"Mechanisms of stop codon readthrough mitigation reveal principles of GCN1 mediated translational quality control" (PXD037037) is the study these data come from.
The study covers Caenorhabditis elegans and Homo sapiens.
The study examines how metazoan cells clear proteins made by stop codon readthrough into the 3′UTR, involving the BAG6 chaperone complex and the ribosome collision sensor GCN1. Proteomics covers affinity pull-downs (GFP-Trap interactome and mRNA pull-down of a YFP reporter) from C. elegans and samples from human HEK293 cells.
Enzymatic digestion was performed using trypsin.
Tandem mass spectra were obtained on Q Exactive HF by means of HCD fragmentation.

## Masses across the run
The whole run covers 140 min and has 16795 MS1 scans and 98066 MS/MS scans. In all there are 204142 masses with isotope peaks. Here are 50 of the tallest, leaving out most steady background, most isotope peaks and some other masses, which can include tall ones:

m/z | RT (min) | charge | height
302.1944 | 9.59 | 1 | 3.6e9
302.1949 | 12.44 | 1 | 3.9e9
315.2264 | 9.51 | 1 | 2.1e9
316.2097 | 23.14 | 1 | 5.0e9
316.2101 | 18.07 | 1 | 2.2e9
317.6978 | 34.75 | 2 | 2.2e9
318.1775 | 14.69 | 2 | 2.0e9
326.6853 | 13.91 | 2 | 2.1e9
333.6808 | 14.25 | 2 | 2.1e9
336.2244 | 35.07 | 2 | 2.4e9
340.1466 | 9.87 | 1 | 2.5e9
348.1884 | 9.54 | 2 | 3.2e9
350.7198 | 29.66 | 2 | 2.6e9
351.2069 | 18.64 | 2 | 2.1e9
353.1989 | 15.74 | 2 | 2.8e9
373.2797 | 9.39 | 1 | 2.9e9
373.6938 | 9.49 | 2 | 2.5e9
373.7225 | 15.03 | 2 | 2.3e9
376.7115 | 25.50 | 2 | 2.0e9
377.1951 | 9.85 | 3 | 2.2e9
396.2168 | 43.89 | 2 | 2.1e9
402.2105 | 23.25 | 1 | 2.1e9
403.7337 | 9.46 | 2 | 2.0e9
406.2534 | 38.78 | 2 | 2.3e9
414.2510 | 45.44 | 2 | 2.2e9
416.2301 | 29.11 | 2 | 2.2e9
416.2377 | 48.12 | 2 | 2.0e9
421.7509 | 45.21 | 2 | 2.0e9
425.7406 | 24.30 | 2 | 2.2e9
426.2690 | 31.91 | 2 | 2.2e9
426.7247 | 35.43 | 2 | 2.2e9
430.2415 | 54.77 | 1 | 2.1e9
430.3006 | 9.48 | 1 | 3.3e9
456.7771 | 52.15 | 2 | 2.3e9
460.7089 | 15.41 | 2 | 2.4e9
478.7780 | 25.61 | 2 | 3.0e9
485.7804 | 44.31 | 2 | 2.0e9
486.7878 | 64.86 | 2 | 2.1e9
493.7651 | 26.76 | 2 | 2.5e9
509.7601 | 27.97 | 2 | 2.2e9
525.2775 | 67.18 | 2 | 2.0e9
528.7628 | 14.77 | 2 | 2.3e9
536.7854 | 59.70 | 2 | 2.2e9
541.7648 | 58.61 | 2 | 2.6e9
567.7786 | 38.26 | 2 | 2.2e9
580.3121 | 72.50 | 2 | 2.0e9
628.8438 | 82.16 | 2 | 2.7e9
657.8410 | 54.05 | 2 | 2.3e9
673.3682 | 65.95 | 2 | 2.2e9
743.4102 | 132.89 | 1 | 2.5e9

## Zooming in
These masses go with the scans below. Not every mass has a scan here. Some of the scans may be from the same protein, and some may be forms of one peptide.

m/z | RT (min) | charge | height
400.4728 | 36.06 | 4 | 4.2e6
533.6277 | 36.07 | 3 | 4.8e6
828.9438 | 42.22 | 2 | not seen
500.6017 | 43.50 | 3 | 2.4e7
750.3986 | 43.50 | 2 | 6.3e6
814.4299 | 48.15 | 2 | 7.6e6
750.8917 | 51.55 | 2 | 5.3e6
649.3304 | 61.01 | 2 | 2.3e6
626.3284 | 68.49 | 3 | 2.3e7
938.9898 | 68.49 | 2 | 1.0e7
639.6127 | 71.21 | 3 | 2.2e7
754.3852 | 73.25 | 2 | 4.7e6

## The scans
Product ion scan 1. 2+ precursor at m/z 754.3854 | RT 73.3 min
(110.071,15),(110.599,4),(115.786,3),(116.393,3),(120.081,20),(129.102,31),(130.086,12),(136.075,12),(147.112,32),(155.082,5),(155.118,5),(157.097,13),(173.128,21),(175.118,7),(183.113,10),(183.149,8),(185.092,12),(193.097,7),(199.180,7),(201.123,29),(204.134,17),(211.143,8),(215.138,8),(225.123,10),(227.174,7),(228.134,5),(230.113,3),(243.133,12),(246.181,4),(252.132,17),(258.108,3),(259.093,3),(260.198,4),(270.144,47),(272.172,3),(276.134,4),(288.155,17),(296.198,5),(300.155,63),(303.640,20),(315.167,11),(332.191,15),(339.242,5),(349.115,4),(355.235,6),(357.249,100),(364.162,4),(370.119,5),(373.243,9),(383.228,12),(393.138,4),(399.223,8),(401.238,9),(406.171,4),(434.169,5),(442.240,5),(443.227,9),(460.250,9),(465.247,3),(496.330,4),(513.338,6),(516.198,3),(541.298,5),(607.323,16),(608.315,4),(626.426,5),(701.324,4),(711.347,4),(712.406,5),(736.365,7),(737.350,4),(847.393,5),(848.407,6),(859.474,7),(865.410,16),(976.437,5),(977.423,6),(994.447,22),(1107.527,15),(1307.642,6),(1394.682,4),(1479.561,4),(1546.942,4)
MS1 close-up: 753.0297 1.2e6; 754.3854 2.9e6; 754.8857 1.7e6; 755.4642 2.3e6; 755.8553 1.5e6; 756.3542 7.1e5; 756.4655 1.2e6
Fragment annotation:
- y1 +K, 147.112
- y2 +G, 204.134
- y3 +Q, 332.191
- y4 +Q, 460.250
- y5 +F, 607.323
- y6 +Q[Deamidated], 736.365
- y7 +E, 865.410
- y8 +E, 994.447
- y9 +L, 1107.527
- y11 +SL, 1307.642
- y12 +S, 1394.682
- b2 +IS, 201.123
- b3 +S, 288.155
- b4 +L, 401.238
- y1-H2O, 129.102
- y1-NH3, 130.086
- y3-NH3, 315.167
- y4-H2O, 442.240
- y4-NH3, 443.227
- y7-H2O, 847.393
- y8-H2O, 976.437
- y8-NH3, 977.423
- b2-H2O, 183.113
- b3-H2O, 270.144
- b4-H2O, 383.228
- a2, 173.128
- a4, 373.243
- int LL-CO, 199.180
- int LE-CO, 215.138
- int LE-H2O, 225.123
- int LL, 227.174
- int LE, 243.133
- int EE, 259.093
- int FQ, 276.134
- imm(F), 120.081
Hits:
1. ISSLLEEQ[Deamidated]FQQGK, probability 0.99
Source protein: Small ribosomal subunit protein eS8 (RPS8, P62241, Homo sapiens)

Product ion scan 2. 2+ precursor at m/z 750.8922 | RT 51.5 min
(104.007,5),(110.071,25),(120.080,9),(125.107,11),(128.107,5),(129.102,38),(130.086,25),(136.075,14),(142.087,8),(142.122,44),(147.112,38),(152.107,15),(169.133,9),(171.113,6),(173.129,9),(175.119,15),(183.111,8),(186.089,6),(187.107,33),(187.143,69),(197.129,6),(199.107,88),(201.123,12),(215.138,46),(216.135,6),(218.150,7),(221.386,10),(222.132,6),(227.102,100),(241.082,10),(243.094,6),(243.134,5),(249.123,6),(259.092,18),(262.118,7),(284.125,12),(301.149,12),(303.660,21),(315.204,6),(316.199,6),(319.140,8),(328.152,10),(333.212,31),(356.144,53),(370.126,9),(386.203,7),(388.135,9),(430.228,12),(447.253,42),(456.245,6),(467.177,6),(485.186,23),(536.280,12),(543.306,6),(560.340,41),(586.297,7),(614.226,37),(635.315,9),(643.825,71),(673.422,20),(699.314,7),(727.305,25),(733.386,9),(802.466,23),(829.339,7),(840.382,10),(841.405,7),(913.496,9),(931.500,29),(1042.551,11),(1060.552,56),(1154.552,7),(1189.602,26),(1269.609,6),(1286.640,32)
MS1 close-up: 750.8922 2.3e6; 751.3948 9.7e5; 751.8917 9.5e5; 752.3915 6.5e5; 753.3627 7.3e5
Fragment annotation:
- y1 +K, 147.112
- y2 +K[Carboxymethyl], 333.212
- y3 +N, 447.253
- y4 +L, 560.340
- y5 +I, 673.422
- y6 +E, 802.466
- y7 +E, 931.500
- y8 +E, 1060.552
- y9 +E, 1189.602
- y10 +P, 1286.640
- y10^2, 643.825
- b2 +LT, 215.138
- b6, 699.314
- y1-H2O, 129.102
- y1-NH3, 130.086
- y2-H2O, 315.204
- y3-NH3, 430.228
- y4-NH3, 543.306
- y7-H2O, 913.496
- y8-H2O, 1042.551
- y9-H2O^2, 586.297
- y10-NH3, 1269.609
- y10-NH3^2, 635.315
- b2-H2O, 197.129
- a2, 187.143
- int TP-CO, 171.113
- int TP, 199.107
- int PE, 227.102
- int EE-H2O, 241.082
- int EI, 243.134
- int EE, 259.092
- int NK[Carboxymethyl], 301.149
- int TPE, 328.152
- int PEE, 356.144
- int EEE-H2O, 370.126
- int EEE, 388.135
- int PEEE, 485.186
- int PEEEE, 614.226
Hits:
1. LTPEEEEILNK[Carboxymethyl]K, probability 0.75
Source protein: Small ribosomal subunit protein eS8 (RPS8, P62241, Homo sapiens), if the peptide is right

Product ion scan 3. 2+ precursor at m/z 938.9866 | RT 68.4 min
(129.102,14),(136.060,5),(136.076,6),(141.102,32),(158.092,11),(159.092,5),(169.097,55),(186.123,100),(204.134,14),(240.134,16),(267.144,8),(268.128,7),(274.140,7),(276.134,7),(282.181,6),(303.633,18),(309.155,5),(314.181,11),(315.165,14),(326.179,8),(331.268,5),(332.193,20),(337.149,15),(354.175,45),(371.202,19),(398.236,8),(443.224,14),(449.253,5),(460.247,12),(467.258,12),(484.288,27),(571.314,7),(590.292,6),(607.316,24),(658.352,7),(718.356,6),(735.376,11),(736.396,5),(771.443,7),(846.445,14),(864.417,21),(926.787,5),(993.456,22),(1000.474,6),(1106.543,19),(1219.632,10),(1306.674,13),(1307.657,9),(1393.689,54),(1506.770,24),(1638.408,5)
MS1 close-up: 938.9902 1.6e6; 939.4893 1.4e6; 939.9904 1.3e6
Against scan 1, this peptide measures about 369.20 Da heavier. The peaks in common include scan 1's y2, y3, y4 and y5.
Fragment annotation:
- y2 +GK, 204.134
- y3 +Q, 332.193
- y4 +Q, 460.247
- y5 +F, 607.316
- y6 +Q, 735.376
- y7 +E, 864.417
- y8 +E, 993.456
- y9 +L, 1106.543
- y10 +L, 1219.632
- y11 +S, 1306.674
- y12 +S, 1393.689
- y13 +I, 1506.770
- y14^2 +K[Carbamidomethyl], 846.445
- b3 +NAK[Carbamidomethyl], 371.202
- b4 +I, 484.288
- b5 +S, 571.314
- b6 +S, 658.352
- b7 +L, 771.443
- y1-H2O, 129.102
- y2-H2O, 186.123
- y3-H2O, 314.181
- y3-NH3, 315.165
- y4-NH3, 443.224
- y5-NH3, 590.292
- y6-NH3, 718.356
- b3-NH3, 354.175
- b4-NH3, 467.258
- a2, 158.092
- int QF, 276.134
Hits:
1. NAK[Carbamidomethyl]ISSLLEEQFQQGK, probability 0.70
Source protein: Small ribosomal subunit protein eS8 (RPS8, P62241, Homo sapiens), if the peptide is right

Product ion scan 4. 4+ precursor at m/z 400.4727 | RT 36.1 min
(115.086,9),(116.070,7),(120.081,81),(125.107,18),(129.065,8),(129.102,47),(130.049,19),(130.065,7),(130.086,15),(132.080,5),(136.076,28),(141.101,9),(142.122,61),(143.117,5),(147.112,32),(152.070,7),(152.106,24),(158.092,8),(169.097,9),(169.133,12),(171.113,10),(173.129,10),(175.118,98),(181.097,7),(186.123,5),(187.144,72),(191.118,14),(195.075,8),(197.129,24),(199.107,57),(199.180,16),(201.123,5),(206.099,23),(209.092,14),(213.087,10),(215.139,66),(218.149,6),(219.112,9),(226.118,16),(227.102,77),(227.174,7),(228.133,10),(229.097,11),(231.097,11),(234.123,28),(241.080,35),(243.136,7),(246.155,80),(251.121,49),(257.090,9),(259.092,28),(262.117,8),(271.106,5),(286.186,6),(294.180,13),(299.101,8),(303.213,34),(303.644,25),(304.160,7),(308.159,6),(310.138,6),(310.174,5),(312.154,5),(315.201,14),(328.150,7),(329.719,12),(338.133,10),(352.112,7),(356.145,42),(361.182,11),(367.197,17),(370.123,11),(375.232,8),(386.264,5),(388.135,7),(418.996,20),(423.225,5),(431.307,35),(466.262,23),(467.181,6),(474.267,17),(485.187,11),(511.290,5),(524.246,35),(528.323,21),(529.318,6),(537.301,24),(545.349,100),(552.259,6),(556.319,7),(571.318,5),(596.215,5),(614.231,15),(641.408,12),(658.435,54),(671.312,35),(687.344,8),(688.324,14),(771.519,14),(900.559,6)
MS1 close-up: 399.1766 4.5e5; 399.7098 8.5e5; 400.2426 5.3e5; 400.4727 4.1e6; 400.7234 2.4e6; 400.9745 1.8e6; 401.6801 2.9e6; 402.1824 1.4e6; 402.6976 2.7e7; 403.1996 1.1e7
Fragment annotation:
- y1 +R, 175.118
- y2 +K, 303.213
- y3 +K, 431.307
- y4 +N, 545.349
- y5 +L, 658.435
- y5^2, 329.719
- y6 +I, 771.519
- y6^2, 386.264
- y7 +E, 900.559
- b2 +LT, 215.139
- y1-NH3, 158.092
- y2-NH3, 286.186
- y4-NH3, 528.323
- y5-NH3, 641.408
- y9-NH3^2, 571.318
- b2-H2O, 197.129
- b3-H2O, 294.180
- b4-H2O, 423.225
- b5-H2O, 552.259
- a2, 187.144
- int TPE-H2O, 310.138
- int TPE, 328.150
- int PEE-H2O, 338.133
- int PEE, 356.145
- int EEE-H2O, 370.123
- int EEE, 388.135
- int PEEE, 485.187
- int PEEEE, 614.231
Hits:
1. LTPEEEEILNKKR, probability 0.99
Source protein: Small ribosomal subunit protein eS8 (RPS8, P62241, Homo sapiens)

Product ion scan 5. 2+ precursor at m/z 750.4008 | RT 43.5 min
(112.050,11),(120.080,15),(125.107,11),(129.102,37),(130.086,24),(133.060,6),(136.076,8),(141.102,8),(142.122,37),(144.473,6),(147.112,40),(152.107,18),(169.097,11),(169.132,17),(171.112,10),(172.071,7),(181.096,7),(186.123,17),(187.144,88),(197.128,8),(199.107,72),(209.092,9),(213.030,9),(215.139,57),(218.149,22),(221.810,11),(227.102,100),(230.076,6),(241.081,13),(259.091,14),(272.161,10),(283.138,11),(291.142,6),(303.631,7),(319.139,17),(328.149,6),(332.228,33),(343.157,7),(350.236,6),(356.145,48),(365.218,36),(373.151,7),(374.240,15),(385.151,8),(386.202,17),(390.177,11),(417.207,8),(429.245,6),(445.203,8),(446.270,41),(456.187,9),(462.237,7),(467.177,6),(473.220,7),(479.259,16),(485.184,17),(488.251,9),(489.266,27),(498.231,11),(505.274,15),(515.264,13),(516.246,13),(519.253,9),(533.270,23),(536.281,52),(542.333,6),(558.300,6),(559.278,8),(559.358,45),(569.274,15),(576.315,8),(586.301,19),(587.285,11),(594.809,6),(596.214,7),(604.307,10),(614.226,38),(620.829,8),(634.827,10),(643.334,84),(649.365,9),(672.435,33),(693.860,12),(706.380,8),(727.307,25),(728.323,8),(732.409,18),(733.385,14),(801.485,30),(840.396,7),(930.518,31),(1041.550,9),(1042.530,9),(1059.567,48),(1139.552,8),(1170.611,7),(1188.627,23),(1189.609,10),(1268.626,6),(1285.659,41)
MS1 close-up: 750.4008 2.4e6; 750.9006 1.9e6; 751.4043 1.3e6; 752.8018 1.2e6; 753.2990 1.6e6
Against scan 4, the neutral mass is about 99.07 Da lighter. Recurring here: that scan's b2. Moved by the same mass: that scan's y3 to 332.228 (y2 here), y4 to 446.270 (y3 here), y5 to 559.358 (y4 here), y6 to 672.435 (y5 here), y7 to 801.485 (y6 here).
Fragment annotation:
- y1 +K, 147.112
- y2 +K[Carbamidomethyl], 332.228
- y3 +N, 446.270
- y4 +L, 559.358
- y5 +I, 672.435
- y6 +E, 801.485
- y7 +E, 930.518
- y8 +E, 1059.567
- y9^2 +E, 594.809
- y10 +P, 1285.659
- y10^2, 643.334
- y11^2 +T, 693.860
- b2 +LT, 215.139
- y1-H2O, 129.102
- y1-NH3, 130.086
- y3-NH3, 429.245
- y4-NH3, 542.333
- y8-H2O, 1041.550
- y8-NH3, 1042.530
- y9-H2O, 1170.611
- y9-NH3^2, 586.301
- y10-NH3, 1268.626
- y10-NH3^2, 634.827
- b2-H2O, 197.128
- a2, 187.144
- int TPE, 328.149
- int PEE, 356.145
- int PEEE, 485.184
- int PEEEE, 614.226
Hits:
1. LTPEEEEILNK[Carbamidomethyl]K, probability 0.90
Source protein: Small ribosomal subunit protein eS8 (RPS8, P62241, Homo sapiens)

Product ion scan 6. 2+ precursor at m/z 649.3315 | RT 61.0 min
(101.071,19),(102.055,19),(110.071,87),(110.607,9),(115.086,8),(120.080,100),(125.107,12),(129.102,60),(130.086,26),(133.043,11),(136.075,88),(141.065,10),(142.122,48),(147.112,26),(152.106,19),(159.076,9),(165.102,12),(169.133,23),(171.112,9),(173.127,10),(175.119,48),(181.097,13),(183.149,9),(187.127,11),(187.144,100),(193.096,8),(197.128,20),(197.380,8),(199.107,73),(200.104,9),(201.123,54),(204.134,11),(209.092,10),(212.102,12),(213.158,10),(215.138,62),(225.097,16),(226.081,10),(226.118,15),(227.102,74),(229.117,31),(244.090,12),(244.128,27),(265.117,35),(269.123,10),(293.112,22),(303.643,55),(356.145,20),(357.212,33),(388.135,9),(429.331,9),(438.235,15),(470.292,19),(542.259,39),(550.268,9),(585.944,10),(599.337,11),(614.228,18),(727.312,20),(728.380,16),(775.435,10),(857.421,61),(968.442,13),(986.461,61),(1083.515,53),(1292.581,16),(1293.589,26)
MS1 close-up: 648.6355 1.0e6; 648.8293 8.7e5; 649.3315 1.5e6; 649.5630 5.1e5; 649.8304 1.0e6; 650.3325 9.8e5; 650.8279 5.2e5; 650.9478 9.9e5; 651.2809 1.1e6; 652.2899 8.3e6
Against scan 5, the neutral mass is about 202.14 Da lighter. Recurring here: scan 5's b2 and y1. Shifted by that mass: scan 5's y3 to 244.128 (y2 here), y4 to 357.212 (y3 here), y5 to 470.292 (y4 here), y6 to 599.337 (y5 here), y7 to 728.380 (y6 here).
Fragment annotation:
- y1 +K, 147.112
- y2 +N[Ammonia-loss], 244.128
- y3 +L, 357.212
- y4 +I, 470.292
- y5 +E, 599.337
- y6 +E, 728.380
- y7 +E, 857.421
- y8 +E, 986.461
- y9 +P, 1083.515
- y9^2, 542.259
- b2 +LT, 215.138
- y1-H2O, 129.102
- y1-NH3, 130.086
- y2-H2O, 226.118
- y2-NH3, 227.102
- y8-H2O, 968.442
- b2-H2O, 197.128
- a2, 187.144
- int PEE, 356.145
- int EEE, 388.135
- int PEEEE, 614.228
- int PEEEEI, 727.312
- imm(E), 102.055
Hits:
1. LTPEEEEILN[Ammonia-loss]K, probability 0.75
Source protein: Small ribosomal subunit protein eS8 (RPS8, P62241, Homo sapiens), if the peptide is right

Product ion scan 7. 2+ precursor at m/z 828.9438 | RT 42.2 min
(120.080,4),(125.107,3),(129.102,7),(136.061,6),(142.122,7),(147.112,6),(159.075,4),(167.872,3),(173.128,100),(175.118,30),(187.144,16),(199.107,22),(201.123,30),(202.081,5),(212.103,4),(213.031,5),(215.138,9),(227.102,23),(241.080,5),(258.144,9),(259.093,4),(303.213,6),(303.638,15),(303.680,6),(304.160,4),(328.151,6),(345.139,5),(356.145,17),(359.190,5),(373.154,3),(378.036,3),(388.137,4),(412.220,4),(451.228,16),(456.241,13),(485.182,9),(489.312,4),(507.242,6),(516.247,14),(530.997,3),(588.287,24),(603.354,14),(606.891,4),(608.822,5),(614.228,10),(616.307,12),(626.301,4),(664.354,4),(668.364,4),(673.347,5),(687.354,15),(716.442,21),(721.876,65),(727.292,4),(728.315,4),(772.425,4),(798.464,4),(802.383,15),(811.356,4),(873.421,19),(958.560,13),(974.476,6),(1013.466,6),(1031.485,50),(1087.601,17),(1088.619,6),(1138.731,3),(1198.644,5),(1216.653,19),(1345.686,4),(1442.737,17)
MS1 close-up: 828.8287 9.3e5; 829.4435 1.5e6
Relative to scan 4, the neutral mass is about 58.01 Da heavier. Shared peaks include scan 4's b2, y1 and y2. Shifted by that mass: that scan's y3 to 489.312, y4 to 603.354, y5 to 716.442, y7 to 958.560.
Fragment annotation:
- y1 +R, 175.118
- y2 +K, 303.213
- y3 +K[Carboxymethyl], 489.312
- y4 +N, 603.354
- y5 +L, 716.442
- y7 +EI, 958.560
- y8 +E, 1087.601
- y9 +E, 1216.653
- y9^2, 608.822
- y10 +E, 1345.686
- y10^2, 673.347
- y11 +P, 1442.737
- y11^2, 721.876
- b2 +LT, 215.138
- y9-H2O, 1198.644
- y10-H2O^2, 664.354
- a2, 187.144
- int TPE, 328.151
- int PEE, 356.145
- int PEEE, 485.182
- int PEEEE, 614.228
Hits:
1. LTPEEEEILNK[Carboxymethyl]KR, probability 0.70
Source protein: Small ribosomal subunit protein eS8 (RPS8, P62241, Homo sapiens), if the peptide is right

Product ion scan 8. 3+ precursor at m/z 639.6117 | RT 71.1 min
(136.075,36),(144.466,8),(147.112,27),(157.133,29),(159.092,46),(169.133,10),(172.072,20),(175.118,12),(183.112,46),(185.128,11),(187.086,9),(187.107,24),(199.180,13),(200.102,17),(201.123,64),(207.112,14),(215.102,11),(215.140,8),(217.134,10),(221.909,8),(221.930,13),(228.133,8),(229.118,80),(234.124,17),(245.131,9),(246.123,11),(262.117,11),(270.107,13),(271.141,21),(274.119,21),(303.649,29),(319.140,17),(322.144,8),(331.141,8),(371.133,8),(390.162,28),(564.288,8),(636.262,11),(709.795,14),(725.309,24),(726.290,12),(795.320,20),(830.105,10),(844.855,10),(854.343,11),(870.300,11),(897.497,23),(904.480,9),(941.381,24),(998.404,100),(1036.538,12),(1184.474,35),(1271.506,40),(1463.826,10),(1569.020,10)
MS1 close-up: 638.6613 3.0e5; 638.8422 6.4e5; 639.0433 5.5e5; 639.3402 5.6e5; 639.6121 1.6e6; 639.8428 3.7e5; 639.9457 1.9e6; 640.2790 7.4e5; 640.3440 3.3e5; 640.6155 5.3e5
Fragment annotation: nothing assigned
Hits: unknown

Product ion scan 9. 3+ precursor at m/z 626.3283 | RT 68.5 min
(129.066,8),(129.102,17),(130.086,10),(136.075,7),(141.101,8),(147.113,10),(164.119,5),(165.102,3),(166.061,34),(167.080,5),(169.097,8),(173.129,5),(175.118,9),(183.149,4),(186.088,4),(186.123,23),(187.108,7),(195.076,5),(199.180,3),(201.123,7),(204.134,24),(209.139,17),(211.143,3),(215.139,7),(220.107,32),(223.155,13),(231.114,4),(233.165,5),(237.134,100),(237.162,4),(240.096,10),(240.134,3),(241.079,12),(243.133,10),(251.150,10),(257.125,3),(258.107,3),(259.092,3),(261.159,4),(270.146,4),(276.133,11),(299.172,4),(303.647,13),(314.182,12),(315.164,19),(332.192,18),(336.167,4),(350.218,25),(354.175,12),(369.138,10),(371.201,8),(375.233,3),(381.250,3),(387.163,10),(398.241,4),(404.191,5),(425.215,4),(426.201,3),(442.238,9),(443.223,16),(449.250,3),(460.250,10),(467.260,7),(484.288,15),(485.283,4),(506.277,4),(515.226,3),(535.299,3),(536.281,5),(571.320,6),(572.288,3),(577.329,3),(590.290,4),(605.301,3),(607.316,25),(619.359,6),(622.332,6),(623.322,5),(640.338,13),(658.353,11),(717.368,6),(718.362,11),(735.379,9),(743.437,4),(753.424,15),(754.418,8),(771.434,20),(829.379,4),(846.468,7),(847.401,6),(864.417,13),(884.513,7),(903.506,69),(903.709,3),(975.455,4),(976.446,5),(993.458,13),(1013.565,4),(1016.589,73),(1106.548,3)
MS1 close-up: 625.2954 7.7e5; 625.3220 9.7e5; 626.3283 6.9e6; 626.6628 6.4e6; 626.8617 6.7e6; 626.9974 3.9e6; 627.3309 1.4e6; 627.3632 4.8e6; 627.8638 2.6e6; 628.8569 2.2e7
Compared with scan 1, this peptide measures about 369.21 Da heavier. Recurring here: that scan's y1, y2, y3, y4 and y5.
Fragment annotation:
- y1 +K, 147.113
- y2 +G, 204.134
- y3 +Q, 332.192
- y4 +Q, 460.250
- y5 +F, 607.316
- y6 +Q, 735.379
- y7 +E, 864.417
- y8 +E, 993.458
- y9 +L, 1106.548
- b2 +NA, 186.088
- b3 +K[Carbamidomethyl], 371.201
- b4 +I, 484.288
- b5 +S, 571.320
- b6 +S, 658.353
- b7 +L, 771.434
- b8 +L, 884.513
- b9 +E, 1013.565
- y1-H2O, 129.102
- y1-NH3, 130.086
- y2-H2O, 186.123
- y2-NH3, 187.108
- y3-H2O, 314.182
- y3-NH3, 315.164
- y4-H2O, 442.238
- y4-NH3, 443.223
- y5-NH3, 590.290
- y6-NH3, 718.362
- y7-NH3, 847.401
- y8-H2O, 975.455
- y8-NH3, 976.446
- b3-NH3, 354.175
- b4-NH3, 467.260
- b6-H2O, 640.338
- b7-H2O, 753.424
- b7-NH3, 754.418
- a7, 743.437
- int QFQ, 404.191
Hits:
1. NAK[Carbamidomethyl]ISSLLEEQFQQGK, probability 0.75
Source protein: Small ribosomal subunit protein eS8 (RPS8, P62241, Homo sapiens), if the peptide is right

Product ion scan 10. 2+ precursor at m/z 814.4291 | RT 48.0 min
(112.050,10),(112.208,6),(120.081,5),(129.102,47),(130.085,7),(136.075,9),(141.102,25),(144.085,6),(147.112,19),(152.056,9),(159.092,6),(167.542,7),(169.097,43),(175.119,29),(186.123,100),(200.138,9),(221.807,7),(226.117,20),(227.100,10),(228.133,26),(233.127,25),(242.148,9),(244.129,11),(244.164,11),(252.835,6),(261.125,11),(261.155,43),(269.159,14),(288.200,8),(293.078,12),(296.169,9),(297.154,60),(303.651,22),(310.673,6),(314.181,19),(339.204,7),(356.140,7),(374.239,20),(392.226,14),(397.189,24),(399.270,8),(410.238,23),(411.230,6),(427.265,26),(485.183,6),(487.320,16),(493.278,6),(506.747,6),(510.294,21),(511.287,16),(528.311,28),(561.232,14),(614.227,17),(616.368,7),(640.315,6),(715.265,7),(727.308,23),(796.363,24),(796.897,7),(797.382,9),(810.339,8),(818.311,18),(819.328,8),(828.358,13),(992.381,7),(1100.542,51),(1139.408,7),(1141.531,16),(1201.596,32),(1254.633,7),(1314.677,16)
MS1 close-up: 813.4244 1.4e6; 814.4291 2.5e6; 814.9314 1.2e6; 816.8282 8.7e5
Fragment annotation:
- y1 +K, 147.112
- y2 +N, 261.155
- y3 +L, 374.239
- y4 +I, 487.320
- y5 +E, 616.368
- y9, 1100.542
- y10 +T, 1201.596
- y11 +L, 1314.677
- b3 +GAK[Carbamidomethyl], 314.181
- b4 +L, 427.265
- b5 +T, 528.311
- b9^2, 506.747
- b10 +E, 1141.531
- b11 +I, 1254.633
- y1-H2O, 129.102
- y1-NH3, 130.085
- y2-NH3, 244.129
- b3-H2O, 296.169
- b3-NH3, 297.154
- b4-NH3, 410.238
- b5-H2O, 510.294
- b5-NH3, 511.287
- a4, 399.270
- int PEEE, 485.183
- int PEEEE, 614.227
- int PEEEEI, 727.308
Hits:
1. GAK[Carbamidomethyl]LTPEEEEILNK, probability 0.70
Source protein: Small ribosomal subunit protein eS8 (RPS8, P62241, Homo sapiens), if the peptide is right

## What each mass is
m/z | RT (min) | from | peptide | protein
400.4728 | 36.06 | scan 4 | LTPEEEEILNKKR | RPS8
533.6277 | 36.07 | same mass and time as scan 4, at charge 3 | LTPEEEEILNKKR | RPS8
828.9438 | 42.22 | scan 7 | LTPEEEEILNK[Carboxymethyl]KR (uncertain) | RPS8, if the peptide is right
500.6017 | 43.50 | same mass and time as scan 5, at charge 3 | LTPEEEEILNK[Carbamidomethyl]K | RPS8
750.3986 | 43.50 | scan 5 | LTPEEEEILNK[Carbamidomethyl]K | RPS8
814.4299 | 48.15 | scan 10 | GAK[Carbamidomethyl]LTPEEEEILNK (uncertain) | RPS8, if the peptide is right
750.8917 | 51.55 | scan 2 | LTPEEEEILNK[Carboxymethyl]K (uncertain) | RPS8, if the peptide is right
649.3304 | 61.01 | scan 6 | LTPEEEEILN[Ammonia-loss]K (uncertain) | RPS8, if the peptide is right
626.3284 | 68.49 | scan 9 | NAK[Carbamidomethyl]ISSLLEEQFQQGK (uncertain) | RPS8, if the peptide is right
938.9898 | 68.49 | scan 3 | NAK[Carbamidomethyl]ISSLLEEQFQQGK (uncertain) | RPS8, if the peptide is right
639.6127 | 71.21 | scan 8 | unknown | -
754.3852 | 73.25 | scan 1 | ISSLLEEQ[Deamidated]FQQGK | RPS8

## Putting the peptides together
- Scans 1, 4 and 5: 3 peptides of Small ribosomal subunit protein eS8 (RPS8, P62241, Homo sapiens). These scans cover residues 129-141 and 158-170 of its 208 residues. Scans 2, 3, 6, 7, 9 and 10 may belong here too.